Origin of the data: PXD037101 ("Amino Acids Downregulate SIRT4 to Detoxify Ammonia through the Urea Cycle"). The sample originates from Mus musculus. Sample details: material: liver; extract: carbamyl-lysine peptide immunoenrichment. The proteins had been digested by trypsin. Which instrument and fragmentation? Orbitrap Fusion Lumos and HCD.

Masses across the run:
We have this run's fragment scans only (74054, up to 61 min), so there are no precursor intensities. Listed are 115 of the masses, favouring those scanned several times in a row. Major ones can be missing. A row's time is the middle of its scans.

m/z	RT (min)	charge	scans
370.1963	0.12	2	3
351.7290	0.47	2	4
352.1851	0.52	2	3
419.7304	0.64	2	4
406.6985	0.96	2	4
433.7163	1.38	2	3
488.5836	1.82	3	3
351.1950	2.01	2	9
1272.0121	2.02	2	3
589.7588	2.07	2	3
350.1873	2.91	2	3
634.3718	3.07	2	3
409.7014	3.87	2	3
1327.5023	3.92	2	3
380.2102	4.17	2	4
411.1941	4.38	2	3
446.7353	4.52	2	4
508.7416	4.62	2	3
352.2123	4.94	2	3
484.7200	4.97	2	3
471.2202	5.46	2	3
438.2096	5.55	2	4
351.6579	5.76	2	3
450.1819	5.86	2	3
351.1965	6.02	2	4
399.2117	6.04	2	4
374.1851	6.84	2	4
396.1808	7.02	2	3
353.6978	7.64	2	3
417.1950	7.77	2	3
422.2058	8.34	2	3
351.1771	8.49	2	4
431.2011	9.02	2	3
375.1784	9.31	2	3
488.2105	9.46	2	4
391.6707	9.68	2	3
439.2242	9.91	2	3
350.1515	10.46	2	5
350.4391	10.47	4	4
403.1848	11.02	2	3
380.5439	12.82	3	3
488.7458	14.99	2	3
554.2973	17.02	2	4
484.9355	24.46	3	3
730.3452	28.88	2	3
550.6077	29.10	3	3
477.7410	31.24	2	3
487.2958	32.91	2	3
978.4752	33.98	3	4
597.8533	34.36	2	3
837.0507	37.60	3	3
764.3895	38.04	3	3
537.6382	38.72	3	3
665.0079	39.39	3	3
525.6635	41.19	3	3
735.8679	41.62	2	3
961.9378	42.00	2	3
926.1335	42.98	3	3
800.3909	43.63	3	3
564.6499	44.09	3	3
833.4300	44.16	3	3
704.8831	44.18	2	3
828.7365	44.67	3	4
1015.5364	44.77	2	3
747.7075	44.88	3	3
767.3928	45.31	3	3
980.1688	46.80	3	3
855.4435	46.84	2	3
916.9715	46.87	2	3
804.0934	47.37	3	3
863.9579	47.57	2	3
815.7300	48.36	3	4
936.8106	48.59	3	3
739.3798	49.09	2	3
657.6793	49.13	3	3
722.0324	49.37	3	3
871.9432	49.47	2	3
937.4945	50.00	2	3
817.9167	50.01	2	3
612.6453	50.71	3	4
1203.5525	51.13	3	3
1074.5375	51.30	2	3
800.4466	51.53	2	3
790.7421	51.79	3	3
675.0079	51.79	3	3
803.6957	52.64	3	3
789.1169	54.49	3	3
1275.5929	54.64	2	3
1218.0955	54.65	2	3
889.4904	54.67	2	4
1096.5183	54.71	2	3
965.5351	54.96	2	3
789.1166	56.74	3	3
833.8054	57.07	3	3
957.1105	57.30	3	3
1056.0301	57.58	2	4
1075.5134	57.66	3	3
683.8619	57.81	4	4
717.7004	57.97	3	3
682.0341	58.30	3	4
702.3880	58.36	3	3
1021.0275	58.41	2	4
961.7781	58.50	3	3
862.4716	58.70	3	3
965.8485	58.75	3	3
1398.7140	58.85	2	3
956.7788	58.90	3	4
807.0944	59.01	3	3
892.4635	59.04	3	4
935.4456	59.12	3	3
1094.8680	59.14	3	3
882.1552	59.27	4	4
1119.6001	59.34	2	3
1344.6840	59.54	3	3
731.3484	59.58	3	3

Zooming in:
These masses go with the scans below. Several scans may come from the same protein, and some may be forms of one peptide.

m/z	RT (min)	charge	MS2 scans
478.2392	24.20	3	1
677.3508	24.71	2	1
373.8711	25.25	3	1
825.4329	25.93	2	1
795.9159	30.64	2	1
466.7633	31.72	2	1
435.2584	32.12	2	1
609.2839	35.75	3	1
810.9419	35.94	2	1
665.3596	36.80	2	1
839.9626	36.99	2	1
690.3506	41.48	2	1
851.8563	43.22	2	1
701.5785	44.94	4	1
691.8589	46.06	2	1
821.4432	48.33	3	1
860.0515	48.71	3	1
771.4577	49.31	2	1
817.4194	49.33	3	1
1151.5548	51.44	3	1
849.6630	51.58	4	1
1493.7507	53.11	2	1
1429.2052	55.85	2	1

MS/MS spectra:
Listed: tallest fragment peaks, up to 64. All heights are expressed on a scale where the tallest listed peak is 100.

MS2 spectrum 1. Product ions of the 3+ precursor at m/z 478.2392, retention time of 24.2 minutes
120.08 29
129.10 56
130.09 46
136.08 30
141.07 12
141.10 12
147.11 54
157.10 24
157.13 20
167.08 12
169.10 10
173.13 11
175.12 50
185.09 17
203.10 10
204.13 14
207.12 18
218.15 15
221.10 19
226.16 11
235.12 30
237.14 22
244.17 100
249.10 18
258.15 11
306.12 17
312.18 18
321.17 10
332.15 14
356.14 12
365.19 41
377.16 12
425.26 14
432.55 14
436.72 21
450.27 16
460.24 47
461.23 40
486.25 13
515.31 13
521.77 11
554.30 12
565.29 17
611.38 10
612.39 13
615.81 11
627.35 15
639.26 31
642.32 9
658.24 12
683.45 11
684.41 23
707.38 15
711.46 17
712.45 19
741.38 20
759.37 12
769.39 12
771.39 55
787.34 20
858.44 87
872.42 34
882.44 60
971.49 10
Marked peaks: 175.12 (y1); 741.38 (y5); 872.42 (y6); 436.72 (y6++); 971.49 (y7); 486.25 (y7++); 521.77 (y8++); 565.29 (y9++); 615.81 (y10++); 203.10 (b2); 185.09 (b2-H2O)
Match: TTTSAVMVH(cam)C(cam)LR (confidence 40%)
From: Carboxylesterase 1D (Ces1d, Q8VCT4), if the peptide is right

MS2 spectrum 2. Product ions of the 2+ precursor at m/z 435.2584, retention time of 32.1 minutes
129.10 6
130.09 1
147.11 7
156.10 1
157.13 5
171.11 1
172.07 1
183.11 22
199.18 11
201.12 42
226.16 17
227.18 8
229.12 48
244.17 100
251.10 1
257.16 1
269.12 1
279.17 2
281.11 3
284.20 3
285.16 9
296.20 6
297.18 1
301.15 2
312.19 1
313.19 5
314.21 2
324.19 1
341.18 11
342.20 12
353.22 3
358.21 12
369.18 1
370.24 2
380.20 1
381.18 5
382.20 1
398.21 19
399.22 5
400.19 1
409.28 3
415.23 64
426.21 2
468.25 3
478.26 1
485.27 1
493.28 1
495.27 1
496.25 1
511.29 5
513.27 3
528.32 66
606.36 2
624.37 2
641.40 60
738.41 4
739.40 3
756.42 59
Marked peaks: 147.11 (y1); 244.17 (y2); 358.21 (y3); 415.23 (y4); 528.32 (y5); 641.40 (y6); 756.42 (y7); 229.12 (b2); 342.20 (b3); 129.10 (y1-H2O); 130.09 (y1-NH3); 226.16 (y2-H2O); 341.18 (y3-NH3); 511.29 (y5-NH3); 624.37 (y6-NH3); 738.41 (y7-H2O); 739.40 (y7-NH3); 324.19 (b3-H2O); 201.12 (a2); 314.21 (a3); 171.11 (int LG); 172.07 (int GN); 199.18 (int LL-CO); 227.18 (int LL); 269.12 (int GNP); 284.20 (int LLG); 285.16 (int LGN); 399.22 (int DLLG)
Match: LDLLGNPK (confidence 99%)
From: Carboxylesterase 1D (Ces1d, Q8VCT4)

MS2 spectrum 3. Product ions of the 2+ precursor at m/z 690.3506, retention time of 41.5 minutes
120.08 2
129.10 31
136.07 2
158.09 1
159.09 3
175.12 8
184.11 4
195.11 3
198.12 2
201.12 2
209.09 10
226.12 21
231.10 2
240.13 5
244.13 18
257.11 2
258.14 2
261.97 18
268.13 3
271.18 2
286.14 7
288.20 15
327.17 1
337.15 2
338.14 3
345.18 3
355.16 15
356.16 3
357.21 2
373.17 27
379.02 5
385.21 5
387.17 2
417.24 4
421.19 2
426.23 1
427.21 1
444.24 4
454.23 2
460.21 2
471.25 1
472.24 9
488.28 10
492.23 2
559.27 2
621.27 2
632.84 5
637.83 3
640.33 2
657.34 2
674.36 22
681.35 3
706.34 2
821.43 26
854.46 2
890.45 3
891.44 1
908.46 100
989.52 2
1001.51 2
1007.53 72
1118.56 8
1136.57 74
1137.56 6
Marked peaks: 175.12 (y1); 288.20 (y2); 417.24 (y3); 488.28 (y4); 674.36 (y5); 821.43 (y6); 908.46 (y7); 1007.53 (y8); 1136.57 (y9); 632.84 (y10++); 244.13 (b2); 373.17 (b3); 472.24 (b4); 559.27 (b5); 706.34 (b6); 158.09 (y1-NH3); 271.18 (y2-NH3); 471.25 (y4-NH3); 657.34 (y5-NH3); 890.45 (y7-H2O); 891.44 (y7-NH3); 989.52 (y8-H2O); 1118.56 (y9-H2O); 226.12 (b2-H2O); 355.16 (b3-H2O); 454.23 (b4-H2O); 345.18 (a3); 444.24 (a4); 681.35 (precursor-H2O++); 357.21 (int KEV); 387.17 (int WAE); 421.19 (int SFW); 120.08 (F immonium); 159.09 (W immonium)
Match: DKEVSFWAELR (confidence 99%)
From: Carboxylesterase 1D (Ces1d, Q8VCT4)

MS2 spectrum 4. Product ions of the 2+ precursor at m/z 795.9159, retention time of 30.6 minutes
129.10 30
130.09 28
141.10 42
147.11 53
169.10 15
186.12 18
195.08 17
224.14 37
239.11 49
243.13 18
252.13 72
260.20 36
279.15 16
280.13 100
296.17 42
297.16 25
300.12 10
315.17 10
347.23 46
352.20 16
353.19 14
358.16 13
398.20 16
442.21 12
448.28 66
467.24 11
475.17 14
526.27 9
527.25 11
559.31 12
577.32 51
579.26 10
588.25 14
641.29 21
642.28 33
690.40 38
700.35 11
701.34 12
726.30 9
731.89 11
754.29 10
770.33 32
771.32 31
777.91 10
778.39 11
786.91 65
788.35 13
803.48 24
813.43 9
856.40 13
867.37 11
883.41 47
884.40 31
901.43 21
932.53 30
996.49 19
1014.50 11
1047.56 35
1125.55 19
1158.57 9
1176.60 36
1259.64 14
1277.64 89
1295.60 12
Marked peaks: 147.11 (y1); 260.20 (y2); 347.23 (y3); 448.28 (y4); 577.32 (y5); 690.40 (y6); 803.48 (y7); 932.53 (y8); 1047.56 (y9); 1176.60 (y10); 1277.64 (y11); 731.89 (y12++); 788.35 (b6); 901.43 (b7); 1014.50 (b8); 129.10 (y1-H2O); 130.09 (y1-NH3); 559.31 (y5-H2O); 1158.57 (y10-H2O); 1259.64 (y11-H2O); 296.17 (b2-H2O); 297.16 (b2-NH3); 398.20 (b3-NH3); 527.25 (b4-NH3); 641.29 (b5-H2O); 642.28 (b5-NH3); 770.33 (b6-H2O); 771.32 (b6-NH3); 883.41 (b7-H2O); 884.40 (b7-NH3); 442.21 (b7-H2O++); 996.49 (b8-H2O); 1125.55 (b9-H2O); 786.91 (precursor-H2O++); 243.13 (int EL); 358.16 (int DEL); 475.17 (int TEDE)
Match: QK(cam)TEDELLETSLK (confidence 75%)
From: Carboxylesterase 1D (Ces1d, Q8VCT4), if the peptide is right

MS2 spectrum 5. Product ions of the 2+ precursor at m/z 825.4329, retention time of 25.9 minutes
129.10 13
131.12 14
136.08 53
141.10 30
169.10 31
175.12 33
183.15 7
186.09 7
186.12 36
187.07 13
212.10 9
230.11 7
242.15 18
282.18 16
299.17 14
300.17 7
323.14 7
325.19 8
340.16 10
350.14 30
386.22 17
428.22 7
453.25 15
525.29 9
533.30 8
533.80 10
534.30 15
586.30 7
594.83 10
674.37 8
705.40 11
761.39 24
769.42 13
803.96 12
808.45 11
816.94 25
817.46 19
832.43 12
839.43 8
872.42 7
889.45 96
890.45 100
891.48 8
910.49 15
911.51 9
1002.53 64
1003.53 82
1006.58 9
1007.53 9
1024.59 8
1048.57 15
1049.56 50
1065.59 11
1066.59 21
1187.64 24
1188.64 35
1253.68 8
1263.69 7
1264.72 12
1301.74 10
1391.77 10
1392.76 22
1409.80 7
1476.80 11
Marked peaks: 175.12 (y1); 674.37 (y6); 761.39 (y7); 832.43 (y8); 889.45 (y9); 1002.53 (y10); 1187.64 (y11); 187.07 (b2); 350.14 (b3); 428.22 (y4-NH3); 872.42 (y9-NH3); 242.15 (int IGA); 136.08 (Y immonium); 890.45 (y9 M+1); 1188.64 (y11 M+1)
Match: EGYLK(cam)IGASTQAAQR (confidence 90%)
From: Carboxylesterase 1D (Ces1d, Q8VCT4)

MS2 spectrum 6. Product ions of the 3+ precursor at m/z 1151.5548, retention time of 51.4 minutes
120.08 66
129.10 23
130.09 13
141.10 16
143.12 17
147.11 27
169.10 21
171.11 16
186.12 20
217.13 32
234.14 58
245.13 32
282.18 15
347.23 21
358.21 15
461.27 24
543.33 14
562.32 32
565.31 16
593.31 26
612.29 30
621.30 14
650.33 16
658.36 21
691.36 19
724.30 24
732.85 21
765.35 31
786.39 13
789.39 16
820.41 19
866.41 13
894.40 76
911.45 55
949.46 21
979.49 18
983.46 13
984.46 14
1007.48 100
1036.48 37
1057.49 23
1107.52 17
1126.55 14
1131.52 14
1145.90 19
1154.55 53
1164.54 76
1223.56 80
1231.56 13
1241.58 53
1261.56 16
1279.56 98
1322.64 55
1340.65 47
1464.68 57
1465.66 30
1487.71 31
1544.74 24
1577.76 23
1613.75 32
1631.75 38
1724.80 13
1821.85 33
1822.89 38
Marked peaks: 147.11 (y1); 234.14 (y2); 347.23 (y3); 461.27 (y4); 562.32 (y5); 691.36 (y6); 820.41 (y7); 949.46 (y8); 1036.48 (y9); 1107.52 (y10); 1164.54 (y11); 1279.56 (y12); 1464.68 (y13); 732.85 (y13++); 1577.76 (y14); 789.39 (y14++); 911.45 (y16++); 983.46 (y18++); 171.11 (b2); 593.31 (b6); 650.33 (b7); 765.35 (b8); 894.40 (b9); 1007.48 (b10); 1154.55 (b11); 1241.58 (b12); 621.30 (b12++); 1340.65 (b13); 1487.71 (b14); 1544.74 (b15); 1631.75 (b16); 129.10 (y1-H2O); 130.09 (y1-NH3); 1261.56 (y12-H2O); 1223.56 (b12-H2O); 612.29 (b12-H2O++); 1322.64 (b13-H2O); 1613.75 (b16-H2O); 143.12 (a2); 565.31 (a6); 979.49 (a10); 1126.55 (a11); 217.13 (int PF-CO); 245.13 (int PF); 358.21 (int PFL); 543.33 (int PFLK(cam)); 658.36 (int PFLK(cam)D); 120.08 (F immonium)
Match: AVIGDHGDEIFSVFGSPFLK(cam)DGASEEETNLSK (confidence 90%)
From: Carboxylesterase 1D (Ces1d, Q8VCT4)

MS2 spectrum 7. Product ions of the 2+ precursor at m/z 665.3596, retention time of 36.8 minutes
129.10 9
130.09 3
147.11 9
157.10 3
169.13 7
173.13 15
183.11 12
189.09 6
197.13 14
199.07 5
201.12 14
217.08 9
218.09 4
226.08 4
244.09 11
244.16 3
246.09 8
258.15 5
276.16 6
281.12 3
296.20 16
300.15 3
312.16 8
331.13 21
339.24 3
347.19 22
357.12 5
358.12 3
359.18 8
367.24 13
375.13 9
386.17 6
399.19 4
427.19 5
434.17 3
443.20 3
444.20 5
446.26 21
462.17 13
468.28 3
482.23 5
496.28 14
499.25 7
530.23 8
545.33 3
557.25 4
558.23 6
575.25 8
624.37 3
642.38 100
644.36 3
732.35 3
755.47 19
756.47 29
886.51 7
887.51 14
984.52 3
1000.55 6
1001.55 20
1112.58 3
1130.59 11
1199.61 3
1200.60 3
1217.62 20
Marked peaks: 147.11 (y1); 276.16 (y2); 347.19 (y3); 446.26 (y4); 545.33 (y5); 642.38 (y6); 755.47 (y7); 886.51 (y8); 1000.55 (y9); 201.12 (b2); 575.25 (b5); 129.10 (y1-H2O); 130.09 (y1-NH3); 258.15 (y2-H2O); 624.37 (y6-H2O); 183.11 (b2-H2O); 312.16 (b3-H2O); 427.19 (b4-NH3); 173.13 (a2); 169.13 (int PV-CO); 189.09 (int SE-CO); 197.13 (int PV); 199.07 (int SE-H2O); 217.08 (int SE); 226.08 (int EN-H2O); 244.09 (int EN); 246.09 (int NM); 296.20 (int PVV); 300.15 (int VAE); 331.13 (int SEN); 357.12 (int ENM-H2O); 359.18 (int NMI); 367.24 (int PVVA); 375.13 (int ENM); 462.17 (int SENM); 496.28 (int PVVAE)
Match: ISENMIPVVAEK (confidence 99%)
From: Carboxylesterase 1D (Ces1d, Q8VCT4)

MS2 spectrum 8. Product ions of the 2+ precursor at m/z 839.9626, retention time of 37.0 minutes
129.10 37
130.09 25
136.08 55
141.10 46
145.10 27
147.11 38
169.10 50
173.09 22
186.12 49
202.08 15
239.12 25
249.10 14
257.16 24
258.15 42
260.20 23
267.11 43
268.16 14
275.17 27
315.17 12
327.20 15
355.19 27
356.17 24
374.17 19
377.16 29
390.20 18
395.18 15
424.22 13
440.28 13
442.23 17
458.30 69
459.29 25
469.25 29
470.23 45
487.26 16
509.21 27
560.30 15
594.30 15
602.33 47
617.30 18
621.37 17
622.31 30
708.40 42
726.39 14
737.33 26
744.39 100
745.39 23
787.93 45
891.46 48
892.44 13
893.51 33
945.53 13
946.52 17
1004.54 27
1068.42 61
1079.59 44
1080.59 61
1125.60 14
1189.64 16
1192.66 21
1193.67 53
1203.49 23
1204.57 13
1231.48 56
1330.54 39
Marked peaks: 147.11 (y1); 260.20 (y2); 458.30 (y4); 621.37 (y5); 708.40 (y6); 893.51 (y7); 1079.59 (y8); 1192.66 (y9); 173.09 (b2); 374.17 (b4); 487.26 (b5); 129.10 (y1-H2O); 130.09 (y1-NH3); 440.28 (y4-H2O); 469.25 (b5-H2O); 470.23 (b5-NH3); 145.10 (a2); 315.17 (int NSL); 136.08 (Y immonium)
Match: TANSLLWK(cam)SYPTLK (confidence 90%)
From: Carboxylesterase 1D (Ces1d, Q8VCT4)

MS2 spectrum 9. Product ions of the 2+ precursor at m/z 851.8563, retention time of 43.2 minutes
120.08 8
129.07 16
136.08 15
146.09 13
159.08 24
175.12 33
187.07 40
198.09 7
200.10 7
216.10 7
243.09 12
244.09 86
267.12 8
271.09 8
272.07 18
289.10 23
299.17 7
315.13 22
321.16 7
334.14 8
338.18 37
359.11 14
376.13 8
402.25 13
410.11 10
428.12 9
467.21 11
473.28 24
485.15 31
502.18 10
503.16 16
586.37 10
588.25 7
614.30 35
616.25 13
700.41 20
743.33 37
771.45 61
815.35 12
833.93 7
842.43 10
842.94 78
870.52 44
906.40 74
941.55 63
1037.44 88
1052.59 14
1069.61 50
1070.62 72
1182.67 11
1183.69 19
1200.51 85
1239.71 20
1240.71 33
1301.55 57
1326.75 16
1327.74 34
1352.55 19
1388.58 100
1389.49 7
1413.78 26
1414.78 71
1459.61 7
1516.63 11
Marked peaks: 175.12 (y1); 338.18 (y2); 614.30 (y4); 743.33 (y5); 906.40 (y6); 1037.44 (y7); 1200.51 (y8); 1301.55 (y9); 1388.58 (y10); 1459.61 (y11); 1516.63 (y12); 187.07 (b2); 244.09 (b3); 315.13 (b4); 321.16 (y2-NH3); 159.08 (a2); 216.10 (a3); 129.07 (int AG); 200.10 (int AGA); 120.08 (F immonium); 136.08 (Y immonium)
Match: DAGASTYMYEFEYR (confidence 99%)
From: Carboxylesterase 1D (Ces1d, Q8VCT4)

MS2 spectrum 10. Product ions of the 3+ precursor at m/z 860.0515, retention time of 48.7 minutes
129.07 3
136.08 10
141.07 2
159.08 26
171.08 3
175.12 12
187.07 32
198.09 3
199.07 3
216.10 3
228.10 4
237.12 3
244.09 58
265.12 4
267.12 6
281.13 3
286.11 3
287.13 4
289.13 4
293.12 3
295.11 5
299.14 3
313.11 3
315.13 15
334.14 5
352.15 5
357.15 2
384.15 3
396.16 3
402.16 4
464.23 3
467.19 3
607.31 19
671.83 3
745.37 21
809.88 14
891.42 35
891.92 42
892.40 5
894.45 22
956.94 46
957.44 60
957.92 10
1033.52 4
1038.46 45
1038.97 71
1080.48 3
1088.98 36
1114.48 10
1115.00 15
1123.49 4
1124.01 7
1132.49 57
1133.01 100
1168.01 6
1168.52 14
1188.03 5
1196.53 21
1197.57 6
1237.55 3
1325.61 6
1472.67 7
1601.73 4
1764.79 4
Compared with scan 9, the neutral mass is about 875.43 Da heavier. Recurring here: scan 9's b2, b3, b4 and y1.
Marked peaks: 175.12 (y1); 464.23 (y4); 894.45 (y8); 607.31 (y10++); 671.83 (y11++); 745.37 (y12++); 809.88 (y13++); 891.42 (y14++); 956.94 (y15++); 1038.46 (y16++); 1088.98 (y17++); 1132.49 (y18++); 1168.01 (y19++); 1196.53 (y20++); 187.07 (b2); 244.09 (b3); 315.13 (b4); 402.16 (b5); 289.13 (y2-NH3); 1033.52 (y9-NH3); 1325.61 (y11-NH3); 1472.67 (y12-NH3); 1601.73 (y13-NH3); 1764.79 (y14-NH3); 1080.48 (y17-NH3++); 1123.49 (y18-H2O++); 1124.01 (y18-NH3++); 1188.03 (y20-NH3++); 384.15 (b5-H2O); 159.08 (a2); 216.10 (a3); 287.13 (a4); 129.07 (int AG); 237.12 (int TY-CO); 265.12 (int TY); 267.12 (int YM-CO); 295.11 (int YM); 396.16 (int TYM); 136.08 (Y immonium); 891.92 (y14++ M+1); 957.44 (y15++ M+1); 1038.97 (y16++ M+1)
Match: DAGASTYMYEFEYRPSFVSAMR (confidence 99%)
From: Carboxylesterase 1D (Ces1d, Q8VCT4)

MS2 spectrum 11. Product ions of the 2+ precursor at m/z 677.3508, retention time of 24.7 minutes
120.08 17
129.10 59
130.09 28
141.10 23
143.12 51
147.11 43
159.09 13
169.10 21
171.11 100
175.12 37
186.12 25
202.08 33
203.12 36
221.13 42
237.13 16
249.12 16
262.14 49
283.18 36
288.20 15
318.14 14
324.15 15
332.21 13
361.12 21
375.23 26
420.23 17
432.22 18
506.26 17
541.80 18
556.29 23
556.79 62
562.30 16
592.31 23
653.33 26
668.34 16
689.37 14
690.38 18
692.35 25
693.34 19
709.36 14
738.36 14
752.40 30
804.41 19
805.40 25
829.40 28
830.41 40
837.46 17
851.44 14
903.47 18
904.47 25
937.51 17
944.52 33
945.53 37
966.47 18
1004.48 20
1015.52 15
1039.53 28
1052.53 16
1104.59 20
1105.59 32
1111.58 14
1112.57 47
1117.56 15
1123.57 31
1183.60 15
Marked peaks: 147.11 (y1); 262.14 (y2); 375.23 (y3); 506.26 (y4); 692.35 (y5); 829.40 (y6); 1015.52 (y7); 1112.57 (y8); 556.79 (y8++); 1183.60 (y9); 592.31 (y9++); 171.11 (b2); 129.10 (y1-H2O); 130.09 (y1-NH3); 143.12 (a2); 668.34 (precursor-H2O++); 159.09 (W immonium)
Match: VAAPK(cm)HWMLDK (confidence 75%)
From: Small ribosomal subunit protein eS4 (Rps4x, P62702), if the peptide is right

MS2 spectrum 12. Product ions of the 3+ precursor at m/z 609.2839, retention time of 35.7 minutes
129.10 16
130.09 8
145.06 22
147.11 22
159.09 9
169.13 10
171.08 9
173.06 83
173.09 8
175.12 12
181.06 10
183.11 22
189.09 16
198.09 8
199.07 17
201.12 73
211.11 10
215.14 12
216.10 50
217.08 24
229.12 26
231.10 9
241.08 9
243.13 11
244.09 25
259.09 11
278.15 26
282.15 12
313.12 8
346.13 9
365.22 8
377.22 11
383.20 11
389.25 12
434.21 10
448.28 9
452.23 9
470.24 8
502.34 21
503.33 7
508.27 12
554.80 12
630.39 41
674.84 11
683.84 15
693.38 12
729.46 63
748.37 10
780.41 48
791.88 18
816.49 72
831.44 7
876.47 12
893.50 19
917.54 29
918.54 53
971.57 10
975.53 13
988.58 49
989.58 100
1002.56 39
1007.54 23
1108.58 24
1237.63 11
Marked peaks: 147.11 (y1); 278.15 (y2); 377.22 (y3); 508.27 (y4); 693.38 (y5); 780.41 (y6); 893.50 (y7); 1007.54 (y8); 1108.58 (y9); 554.80 (y9++); 1237.63 (y10); 683.84 (y11++); 748.37 (y12++); 791.88 (y13++); 173.06 (b2); 244.09 (b3); 129.10 (y1-H2O); 130.09 (y1-NH3); 876.47 (y7-NH3); 674.84 (y11-H2O++); 313.12 (b4-H2O); 145.06 (a2); 216.10 (a3); 346.13 (int SEE)
Match: DGASEEETNLSK(cam)MVMK (confidence 90%)
From: Carboxylesterase 1D (Ces1d, Q8VCT4)

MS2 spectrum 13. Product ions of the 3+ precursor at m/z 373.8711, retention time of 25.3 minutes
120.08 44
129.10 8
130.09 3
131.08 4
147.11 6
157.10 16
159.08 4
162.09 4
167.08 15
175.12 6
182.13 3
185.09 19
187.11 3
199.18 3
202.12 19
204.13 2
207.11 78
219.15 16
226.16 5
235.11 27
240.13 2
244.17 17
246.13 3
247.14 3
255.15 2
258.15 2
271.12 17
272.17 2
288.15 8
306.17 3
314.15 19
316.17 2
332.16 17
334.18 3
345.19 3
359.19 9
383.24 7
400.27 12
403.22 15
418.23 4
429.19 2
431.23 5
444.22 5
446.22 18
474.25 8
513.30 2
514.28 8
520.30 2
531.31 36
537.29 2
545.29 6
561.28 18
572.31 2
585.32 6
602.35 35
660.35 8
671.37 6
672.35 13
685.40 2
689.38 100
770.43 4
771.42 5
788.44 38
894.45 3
Marked peaks: 147.11 (y1); 244.17 (y2); 400.27 (y3); 531.31 (y4); 602.35 (y5); 689.38 (y6); 345.19 (y6++); 788.44 (y7); 185.09 (b2); 332.16 (b3); 431.23 (b4); 129.10 (y1-H2O); 130.09 (y1-NH3); 226.16 (y2-H2O); 383.24 (y3-NH3); 513.30 (y4-H2O); 514.28 (y4-NH3); 585.32 (y5-NH3); 671.37 (y6-H2O); 672.35 (y6-NH3); 770.43 (y7-H2O); 771.42 (y7-NH3); 167.08 (b2-H2O); 314.15 (b3-H2O); 157.10 (a2); 131.08 (int SA-CO); 159.08 (int SA); 187.11 (int VS); 207.11 (int SF-CO); 219.15 (int FV-CO); 235.11 (int SF); 240.13 (int VSA-H2O); 247.14 (int FV); 258.15 (int VSA); 288.15 (int MR); 316.17 (int SFV-H2O); 334.18 (int SFV); 359.19 (int AMR); 446.22 (int SAMR); 120.08 (F immonium)
Match: PSFVSAMRPK (confidence 99%)
From: Carboxylesterase 1D (Ces1d, Q8VCT4)

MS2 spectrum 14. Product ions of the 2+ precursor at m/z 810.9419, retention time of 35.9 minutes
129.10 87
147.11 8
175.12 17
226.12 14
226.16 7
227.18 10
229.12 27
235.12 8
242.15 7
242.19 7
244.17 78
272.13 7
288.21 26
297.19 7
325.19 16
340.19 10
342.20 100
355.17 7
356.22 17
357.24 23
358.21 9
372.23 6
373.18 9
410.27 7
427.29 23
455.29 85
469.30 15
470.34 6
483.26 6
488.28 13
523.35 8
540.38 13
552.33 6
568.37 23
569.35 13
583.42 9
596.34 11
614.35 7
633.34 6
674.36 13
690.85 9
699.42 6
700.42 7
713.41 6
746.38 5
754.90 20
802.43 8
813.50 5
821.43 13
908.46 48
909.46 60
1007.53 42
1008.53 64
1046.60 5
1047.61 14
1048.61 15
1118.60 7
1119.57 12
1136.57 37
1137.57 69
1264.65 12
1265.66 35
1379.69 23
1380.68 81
Against scan 3, this peptide measures about 241.18 Da heavier. The peaks in common include scan 3's y1, y2, y4, y5, y6, y7, y8 and y9. Moved by the same mass: scan 3's b3 to 614.35 (b5 here), b4 to 713.41 (b6 here).
Marked peaks: 175.12 (y1); 288.21 (y2); 488.28 (y4); 674.36 (y5); 821.43 (y6); 908.46 (y7); 1007.53 (y8); 1136.57 (y9); 1264.65 (y10); 1379.69 (y11); 242.19 (b2); 614.35 (b5); 713.41 (b6); 1119.57 (y9-NH3); 340.19 (b3-NH3); 596.34 (b5-H2O); 802.43 (precursor-NH3++)
Match: LKDKEVSFWAELR (confidence 99%)
From: Carboxylesterase 1D (Ces1d, Q8VCT4)

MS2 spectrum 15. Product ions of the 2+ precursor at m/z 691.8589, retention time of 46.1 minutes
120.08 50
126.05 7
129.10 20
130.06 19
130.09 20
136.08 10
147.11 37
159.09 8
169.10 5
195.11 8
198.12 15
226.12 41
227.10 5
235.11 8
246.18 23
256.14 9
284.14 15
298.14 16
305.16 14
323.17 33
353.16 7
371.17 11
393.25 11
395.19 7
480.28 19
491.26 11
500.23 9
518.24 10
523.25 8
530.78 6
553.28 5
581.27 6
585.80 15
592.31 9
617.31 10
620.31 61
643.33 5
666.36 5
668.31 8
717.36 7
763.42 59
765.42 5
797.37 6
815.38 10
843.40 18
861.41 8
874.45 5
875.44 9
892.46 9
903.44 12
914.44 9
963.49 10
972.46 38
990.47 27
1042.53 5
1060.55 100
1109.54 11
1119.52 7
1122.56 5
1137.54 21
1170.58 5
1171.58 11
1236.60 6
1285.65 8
Marked peaks: 147.11 (y1); 246.18 (y2); 393.25 (y3); 480.28 (y4); 666.36 (y5); 763.42 (y6); 892.46 (y7); 963.49 (y8); 1060.55 (y9); 530.78 (y9++); 1285.65 (y11); 643.33 (y11++); 195.11 (b2); 323.17 (b3); 491.26 (b5); 620.31 (b6); 717.36 (b7); 903.44 (b8); 990.47 (b9); 1137.54 (b10); 1236.60 (b11); 129.10 (y1-H2O); 130.09 (y1-NH3); 874.45 (y7-H2O); 875.44 (y7-NH3); 1042.53 (y9-H2O); 1171.58 (y10-NH3); 585.80 (y10-H2O++); 305.16 (b3-H2O); 972.46 (b9-H2O); 1119.52 (b10-H2O); 592.31 (a6); 1109.54 (a10); 169.10 (int PA); 198.12 (int PQ-CO); 226.12 (int PQ); 227.10 (int EP); 256.14 (int PW-CO); 284.14 (int PW); 298.14 (int PAE); 353.16 (int PWS-H2O); 371.17 (int PWS); 518.24 (int PWSF); 523.25 (int PQPAE); 581.27 (int PAEPW); 617.31 (int PWSFV); 668.31 (int PAEPWS); 120.08 (F immonium); 159.09 (W immonium)
Match: PPQPAEPWSFVK (confidence 99%)
From: Carboxylesterase 1D (Ces1d, Q8VCT4) (or a close relative)

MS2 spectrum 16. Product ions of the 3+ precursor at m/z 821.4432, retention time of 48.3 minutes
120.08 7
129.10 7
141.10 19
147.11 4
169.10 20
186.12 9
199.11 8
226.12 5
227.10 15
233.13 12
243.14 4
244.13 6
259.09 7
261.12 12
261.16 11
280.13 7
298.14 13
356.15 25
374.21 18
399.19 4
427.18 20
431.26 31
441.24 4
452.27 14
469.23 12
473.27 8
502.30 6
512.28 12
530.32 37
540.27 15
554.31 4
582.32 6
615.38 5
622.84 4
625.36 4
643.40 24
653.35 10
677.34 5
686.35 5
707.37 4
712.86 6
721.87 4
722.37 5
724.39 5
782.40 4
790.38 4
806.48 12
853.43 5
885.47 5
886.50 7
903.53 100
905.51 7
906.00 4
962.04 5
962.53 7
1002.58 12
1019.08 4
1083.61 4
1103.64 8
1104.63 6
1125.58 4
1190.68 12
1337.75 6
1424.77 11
Marked peaks: 147.11 (y1); 261.16 (y2); 431.26 (y4); 806.48 (y7); 903.53 (y8); 452.27 (y8++); 1103.64 (y10); 1190.68 (y11); 1337.75 (y12); 1424.77 (y13); 962.04 (y17++); 169.10 (b2); 298.14 (b3); 427.18 (b4); 540.27 (b5); 653.35 (b6); 724.39 (b7); 853.43 (b8); 1125.58 (b10); 129.10 (y1-H2O); 244.13 (y2-NH3); 886.50 (y8-NH3); 280.13 (b3-H2O); 721.87 (b13-H2O++); 141.10 (a2); 399.19 (a4); 512.28 (a5); 625.36 (a6); 199.11 (int PE-CO); 227.10 (int PE); 259.09 (int EE); 356.15 (int PEE); 374.21 (int PYI); 469.23 (int PEEI); 582.32 (int PEEIL); 120.08 (F immonium); 722.37 (b13-H2O++ M+1); 962.53 (y17++ M+1)
Match: APEEILAEK(cam)SFSTVPYIVGINK (confidence 90%)
From: Carboxylesterase 1D (Ces1d, Q8VCT4)

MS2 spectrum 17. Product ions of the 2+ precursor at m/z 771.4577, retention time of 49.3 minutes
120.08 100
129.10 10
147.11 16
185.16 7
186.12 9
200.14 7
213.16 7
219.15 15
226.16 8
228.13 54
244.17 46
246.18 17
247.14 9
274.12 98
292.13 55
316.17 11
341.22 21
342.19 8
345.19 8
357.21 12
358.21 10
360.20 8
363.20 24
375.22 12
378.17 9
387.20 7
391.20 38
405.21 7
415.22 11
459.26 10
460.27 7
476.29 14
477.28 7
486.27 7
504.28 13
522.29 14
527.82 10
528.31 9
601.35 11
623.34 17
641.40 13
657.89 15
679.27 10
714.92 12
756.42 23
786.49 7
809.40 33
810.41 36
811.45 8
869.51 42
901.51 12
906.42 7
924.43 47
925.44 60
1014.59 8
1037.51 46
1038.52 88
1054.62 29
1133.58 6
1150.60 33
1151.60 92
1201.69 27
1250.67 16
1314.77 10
Relative to scan 2, the neutral mass is about 672.40 Da heavier. Recurring here: that scan's y1, y2, y3, y4, y5, y6 and y7. Shifted by that mass: scan 2's b2 to 901.51 (b7 here), b3 to 1014.59 (b8 here).
Marked peaks: 147.11 (y1); 244.17 (y2); 358.21 (y3); 415.22 (y4); 528.31 (y5); 641.40 (y6); 756.42 (y7); 869.51 (y8); 1054.62 (y9); 527.82 (y9++); 1201.69 (y10); 601.35 (y10++); 1314.77 (y11); 657.89 (y11++); 714.92 (y12++); 228.13 (b2); 341.22 (b3); 786.49 (b6); 901.51 (b7); 1014.59 (b8); 129.10 (y1-H2O); 226.16 (y2-H2O); 200.14 (a2); 120.08 (F immonium)
Match: LNLFK(cam)LDLLGNPK (confidence 90%)
From: Carboxylesterase 1D (Ces1d, Q8VCT4)

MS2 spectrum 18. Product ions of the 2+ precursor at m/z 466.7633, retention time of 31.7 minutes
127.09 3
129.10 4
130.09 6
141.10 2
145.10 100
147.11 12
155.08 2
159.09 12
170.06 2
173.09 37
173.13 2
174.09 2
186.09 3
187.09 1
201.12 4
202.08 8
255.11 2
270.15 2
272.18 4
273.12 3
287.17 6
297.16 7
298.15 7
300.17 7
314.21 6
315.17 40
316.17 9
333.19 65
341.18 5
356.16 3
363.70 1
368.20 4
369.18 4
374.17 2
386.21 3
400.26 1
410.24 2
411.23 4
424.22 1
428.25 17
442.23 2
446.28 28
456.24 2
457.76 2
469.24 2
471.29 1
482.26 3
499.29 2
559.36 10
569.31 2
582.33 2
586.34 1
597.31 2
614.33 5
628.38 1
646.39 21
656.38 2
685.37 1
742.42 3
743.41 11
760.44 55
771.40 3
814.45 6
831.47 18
Relative to scan 8, the neutral mass is about 746.40 Da lighter. Recurring here: scan 8's b2, b4 and y1. Moved by the same mass: that scan's y8 to 333.19 (y2 here).
Marked peaks: 147.11 (y1); 333.19 (y2); 446.28 (y3); 559.36 (y4); 646.39 (y5); 760.44 (y6); 831.47 (y7); 173.09 (b2); 374.17 (b4); 129.10 (y1-H2O); 130.09 (y1-NH3); 316.17 (y2-NH3); 628.38 (y5-H2O); 742.42 (y6-H2O); 743.41 (y6-NH3); 814.45 (y7-NH3); 155.08 (b2-H2O); 356.16 (b4-H2O); 469.24 (b5-H2O); 582.33 (b6-H2O); 145.10 (a2); 457.76 (precursor-H2O++); 173.13 (int SL-CO); 174.09 (int NS-CO); 186.09 (int AN); 201.12 (int SL); 202.08 (int NS); 255.11 (int ANS-H2O); 272.18 (int LW-CO); 273.12 (int ANS); 297.16 (int NSL-H2O); 300.17 (int LW); 314.21 (int SLL); 315.17 (int NSL); 386.21 (int ANSL); 428.25 (int NSLL); 159.09 (W immonium)
Match: TANSLLWK (confidence 99%)
From: Carboxylesterase 1D (Ces1d, Q8VCT4)

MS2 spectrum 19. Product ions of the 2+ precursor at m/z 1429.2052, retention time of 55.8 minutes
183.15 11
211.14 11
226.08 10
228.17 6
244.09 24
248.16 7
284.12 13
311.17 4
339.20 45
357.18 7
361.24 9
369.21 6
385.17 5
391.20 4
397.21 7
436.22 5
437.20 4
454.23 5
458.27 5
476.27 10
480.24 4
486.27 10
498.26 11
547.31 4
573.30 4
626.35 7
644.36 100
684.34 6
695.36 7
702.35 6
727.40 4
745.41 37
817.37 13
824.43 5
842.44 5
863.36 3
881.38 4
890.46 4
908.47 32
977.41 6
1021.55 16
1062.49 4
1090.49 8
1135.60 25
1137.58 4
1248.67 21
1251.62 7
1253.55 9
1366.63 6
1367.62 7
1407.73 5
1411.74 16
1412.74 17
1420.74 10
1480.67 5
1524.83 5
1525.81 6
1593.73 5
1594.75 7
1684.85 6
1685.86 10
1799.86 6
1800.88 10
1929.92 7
Marked peaks: 248.16 (y2); 361.24 (y3); 476.27 (y4); 547.31 (y5); 644.36 (y6); 745.41 (y7); 908.47 (y8); 1021.55 (y9); 1135.60 (y10); 1248.67 (y11); 1411.74 (y12); 1524.83 (y13); 1684.85 (y14); 1799.86 (y15); 244.09 (b2); 357.18 (b3); 454.23 (b4); 695.36 (b6); 842.44 (b7); 626.35 (y6-H2O); 727.40 (y7-H2O); 890.46 (y8-H2O); 226.08 (b2-H2O); 436.22 (b4-H2O); 437.20 (b4-NH3); 824.43 (b7-H2O); 183.15 (int IP-CO); 211.14 (int IP); 284.12 (int PAD); 339.20 (int PLQ); 385.17 (int TPAD); 391.20 (int YLN); 397.21 (int PADL); 486.27 (int PLQF); 498.26 (int PADLT); 573.30 (int PLQFS); 1412.74 (y12 M+1); 1685.86 (y14 M+1)
Match: ENIPLQFSEDC(cam)LYLNIYTPADLTK (confidence 99%)
From: Carboxylesterase 1D (Ces1d, Q8VCT4)

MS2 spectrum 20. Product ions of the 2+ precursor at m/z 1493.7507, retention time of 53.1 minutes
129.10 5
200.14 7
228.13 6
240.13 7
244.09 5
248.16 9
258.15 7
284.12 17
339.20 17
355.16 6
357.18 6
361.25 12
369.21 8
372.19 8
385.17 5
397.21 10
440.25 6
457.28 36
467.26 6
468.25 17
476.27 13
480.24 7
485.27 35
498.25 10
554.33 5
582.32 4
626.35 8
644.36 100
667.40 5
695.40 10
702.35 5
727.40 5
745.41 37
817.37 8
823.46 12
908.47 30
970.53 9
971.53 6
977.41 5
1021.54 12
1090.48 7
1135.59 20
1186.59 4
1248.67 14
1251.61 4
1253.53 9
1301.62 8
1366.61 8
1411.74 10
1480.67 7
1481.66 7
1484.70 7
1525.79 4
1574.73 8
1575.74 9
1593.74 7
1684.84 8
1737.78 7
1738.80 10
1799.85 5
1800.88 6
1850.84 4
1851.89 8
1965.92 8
Marked peaks: 248.16 (y2); 361.25 (y3); 476.27 (y4); 644.36 (y6); 745.41 (y7); 908.47 (y8); 1021.54 (y9); 1135.59 (y10); 1248.67 (y11); 1411.74 (y12); 1684.84 (y14); 1799.85 (y15); 258.15 (b2); 372.19 (b3); 485.27 (b4); 582.32 (b5); 695.40 (b6); 823.46 (b7); 970.53 (b8); 1186.59 (b10); 1301.62 (b11); 1574.73 (b13); 1737.78 (b14); 129.10 (y1-H2O); 626.35 (y6-H2O); 727.40 (y7-H2O); 240.13 (b2-H2O); 355.16 (b3-NH3); 467.26 (b4-H2O); 468.25 (b4-NH3); 457.28 (a4); 554.33 (a5); 1484.70 (precursor-NH3++); 200.14 (int NI-CO); 228.13 (int NI); 244.09 (int EN); 284.12 (int PAD); 339.20 (int PLQ); 357.18 (int ENI); 385.17 (int TPAD); 397.21 (int PADL); 498.25 (int PADLT); 1575.74 (b13 M+1)
Match: KENIPLQFSEDC(cam)LYLNIYTPADLTK isolated at M+1 (confidence 99%)
From: Carboxylesterase 1D (Ces1d, Q8VCT4)

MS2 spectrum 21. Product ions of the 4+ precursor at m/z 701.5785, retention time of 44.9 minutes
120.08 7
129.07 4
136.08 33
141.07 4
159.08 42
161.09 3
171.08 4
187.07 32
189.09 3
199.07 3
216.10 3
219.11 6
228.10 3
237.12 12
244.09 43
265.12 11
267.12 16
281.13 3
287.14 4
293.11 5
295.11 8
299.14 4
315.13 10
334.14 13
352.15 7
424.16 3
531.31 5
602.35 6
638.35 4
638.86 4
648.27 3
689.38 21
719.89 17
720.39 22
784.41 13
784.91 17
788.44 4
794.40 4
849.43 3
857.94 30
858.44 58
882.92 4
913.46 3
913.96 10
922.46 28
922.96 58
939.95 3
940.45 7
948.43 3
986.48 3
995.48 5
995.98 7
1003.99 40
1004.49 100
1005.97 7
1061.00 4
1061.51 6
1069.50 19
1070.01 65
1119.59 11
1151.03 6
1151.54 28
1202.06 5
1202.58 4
Compared with scan 10, the neutral mass is about 225.15 Da heavier. Recurring here: that scan's b2, b3 and b4. Shifted by that mass, divided by the ion's charge: scan 10's y4 to 689.38 (y6 here), y8 to 1119.59 (y10 here), y10++ to 719.89 (y12++ here), y11++ to 784.41 (y13++ here), y12++ to 857.94 (y14++ here).
Marked peaks: 531.31 (y4); 602.35 (y5); 689.38 (y6); 788.44 (y7); 1119.59 (y10); 638.35 (y11++); 719.89 (y12++); 784.41 (y13++); 857.94 (y14++); 922.46 (y15++); 1003.99 (y16++); 1069.50 (y17++); 1151.03 (y18++); 187.07 (b2); 244.09 (b3); 315.13 (b4); 849.43 (y14-NH3++); 913.46 (y15-H2O++); 913.96 (y15-NH3++); 995.48 (y16-NH3++); 1061.00 (y17-NH3++); 648.27 (b7-H2O); 159.08 (a2); 216.10 (a3); 287.14 (a4); 129.07 (int AG); 161.09 (int ST-CO); 171.08 (int ST-H2O); 189.09 (int ST); 237.12 (int TY-CO); 265.12 (int TY); 267.12 (int YM-CO); 293.11 (int YE); 295.11 (int YM); 334.14 (int STY-H2O); 352.15 (int STY); 424.16 (int MYE); 120.08 (F immonium); 136.08 (Y immonium); 638.86 (y11++ M+1); 720.39 (y12++ M+1); 784.91 (y13++ M+1); 858.44 (y14++ M+1); 922.96 (y15++ M+1); 995.98 (y16-NH3++ M+1); 1061.51 (y17-NH3++ M+1)
Match: DAGASTYMYEFEYRPSFVSAMRPK (confidence 99%)
From: Carboxylesterase 1D (Ces1d, Q8VCT4)

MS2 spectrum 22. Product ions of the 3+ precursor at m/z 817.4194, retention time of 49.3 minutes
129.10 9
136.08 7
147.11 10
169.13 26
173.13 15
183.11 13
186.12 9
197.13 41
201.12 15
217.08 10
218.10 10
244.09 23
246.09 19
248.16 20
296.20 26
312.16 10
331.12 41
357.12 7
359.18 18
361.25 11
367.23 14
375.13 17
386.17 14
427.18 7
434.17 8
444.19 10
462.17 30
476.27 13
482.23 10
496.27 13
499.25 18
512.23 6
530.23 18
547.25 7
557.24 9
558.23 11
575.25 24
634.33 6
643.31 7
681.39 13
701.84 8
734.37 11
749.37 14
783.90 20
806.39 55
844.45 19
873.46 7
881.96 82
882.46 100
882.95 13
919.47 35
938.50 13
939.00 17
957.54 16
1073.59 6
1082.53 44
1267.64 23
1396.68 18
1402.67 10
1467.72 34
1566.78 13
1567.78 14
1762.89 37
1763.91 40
Compared with scan 7, the neutral mass is about 1120.53 Da heavier. Recurring here: scan 7's b2, b5 and y1. Shifted by that mass: scan 7's y2 to 1396.68 (y12 here), y3 to 1467.72 (y13 here), y4 to 1566.78 (y14 here).
Marked peaks: 147.11 (y1); 248.16 (y2); 361.25 (y3); 476.27 (y4); 749.37 (y7); 806.39 (y8); 919.47 (y9); 1082.53 (y10); 1267.64 (y11); 634.33 (y11++); 1396.68 (y12); 1467.72 (y13); 734.37 (y13++); 1566.78 (y14); 783.90 (y14++); 881.96 (y16++); 938.50 (y17++); 201.12 (b2); 575.25 (b5); 129.10 (y1-H2O); 873.46 (y16-NH3++); 183.11 (b2-H2O); 312.16 (b3-H2O); 427.18 (b4-NH3); 557.24 (b5-H2O); 558.23 (b5-NH3); 173.13 (a2); 547.25 (a5); 169.13 (int PV-CO); 197.13 (int PV); 217.08 (int SE); 218.10 (int NM-CO); 244.09 (int EN); 246.09 (int NM); 296.20 (int PVV); 331.12 (int SEN); 357.12 (int ENM-H2O); 359.18 (int NMI); 367.23 (int PVVA); 375.13 (int ENM); 462.17 (int SENM); 496.27 (int PVVAE); 681.39 (int PVVAEK(cam)); 136.08 (Y immonium); 882.46 (y16++ M+1); 939.00 (y17++ M+1); 1567.78 (y14 M+1)
Match: ISENMIPVVAEK(cam)YLGGTDDLTK (confidence 90%)
From: Carboxylesterase 1D (Ces1d, Q8VCT4)

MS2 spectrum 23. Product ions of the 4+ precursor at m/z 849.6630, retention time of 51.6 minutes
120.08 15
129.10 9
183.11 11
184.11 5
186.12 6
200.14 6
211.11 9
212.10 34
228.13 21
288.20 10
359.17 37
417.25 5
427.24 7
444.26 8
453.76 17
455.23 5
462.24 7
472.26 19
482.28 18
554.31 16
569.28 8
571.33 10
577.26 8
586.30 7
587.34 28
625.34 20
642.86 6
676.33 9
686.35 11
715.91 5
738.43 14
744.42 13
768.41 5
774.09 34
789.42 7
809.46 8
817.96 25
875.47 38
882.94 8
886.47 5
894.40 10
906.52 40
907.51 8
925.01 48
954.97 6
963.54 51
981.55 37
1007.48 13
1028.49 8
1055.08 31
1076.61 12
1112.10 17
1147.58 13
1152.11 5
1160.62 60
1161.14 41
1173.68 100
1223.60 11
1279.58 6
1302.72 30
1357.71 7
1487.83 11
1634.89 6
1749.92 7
Against scan 6, this peptide measures about 57.02 Da lighter. The peaks in common include scan 6's b9, b10 and y12. Shifted by that mass, divided by the ion's charge: scan 6's y16++ to 882.94, y18++ to 954.97.
Marked peaks: 1279.58 (y12); 882.94 (y16++); 954.97 (y18++); 1028.49 (y19++); 894.40 (b9); 1007.48 (b10); 129.10 (y1-H2O); 120.08 (F immonium)
Match: AVIGDHGDEIFSVFGSPFLKDGASEEETNLSK (confidence 60%)
From: Carboxylesterase 1D (Ces1d, Q8VCT4), if the peptide is right

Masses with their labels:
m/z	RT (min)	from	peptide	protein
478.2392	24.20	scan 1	TTTSAVMVH(cam)C(cam)LR (only a guess)	Ces1d, if the peptide is right
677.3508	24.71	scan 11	VAAPK(cm)HWMLDK (uncertain)	Rps4x, if the peptide is right
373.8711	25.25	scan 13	PSFVSAMRPK	Ces1d
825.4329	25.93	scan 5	EGYLK(cam)IGASTQAAQR	Ces1d
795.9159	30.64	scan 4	QK(cam)TEDELLETSLK (uncertain)	Ces1d, if the peptide is right
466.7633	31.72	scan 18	TANSLLWK	Ces1d
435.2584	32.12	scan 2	LDLLGNPK	Ces1d
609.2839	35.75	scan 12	DGASEEETNLSK(cam)MVMK	Ces1d
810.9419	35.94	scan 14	LKDKEVSFWAELR	Ces1d
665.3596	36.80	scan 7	ISENMIPVVAEK	Ces1d
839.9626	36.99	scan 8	TANSLLWK(cam)SYPTLK	Ces1d
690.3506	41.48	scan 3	DKEVSFWAELR	Ces1d
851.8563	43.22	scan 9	DAGASTYMYEFEYR	Ces1d
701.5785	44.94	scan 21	DAGASTYMYEFEYRPSFVSAMRPK	Ces1d
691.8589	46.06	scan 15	PPQPAEPWSFVK	Ces1d (or a close relative)
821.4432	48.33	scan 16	APEEILAEK(cam)SFSTVPYIVGINK	Ces1d
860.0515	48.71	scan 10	DAGASTYMYEFEYRPSFVSAMR	Ces1d
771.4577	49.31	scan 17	LNLFK(cam)LDLLGNPK	Ces1d
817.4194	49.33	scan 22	ISENMIPVVAEK(cam)YLGGTDDLTK	Ces1d
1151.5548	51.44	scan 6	AVIGDHGDEIFSVFGSPFLK(cam)DGASEEETNLSK	Ces1d
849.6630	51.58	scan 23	AVIGDHGDEIFSVFGSPFLKDGASEEETNLSK (uncertain)	Ces1d, if the peptide is right
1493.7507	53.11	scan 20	KENIPLQFSEDC(cam)LYLNIYTPADLTK isolated at M+1	Ces1d
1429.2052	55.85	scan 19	ENIPLQFSEDC(cam)LYLNIYTPADLTK	Ces1d

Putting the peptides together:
- Scans 2, 3, 5, 6, 7, 8, 9, 10, 12, 13, 14, 15, 16, 17, 18, 19, 20, 21 and 22: 19 peptides of Carboxylesterase 1D (Ces1d, Q8VCT4). These scans cover residues 67-78, 105-129, 300-312, 330-351, 375-410, 437-496 and 522-549 of its 565 residues. 1 of the peptides could also come from a close relative. Scans 1, 4 and 23 may belong here too.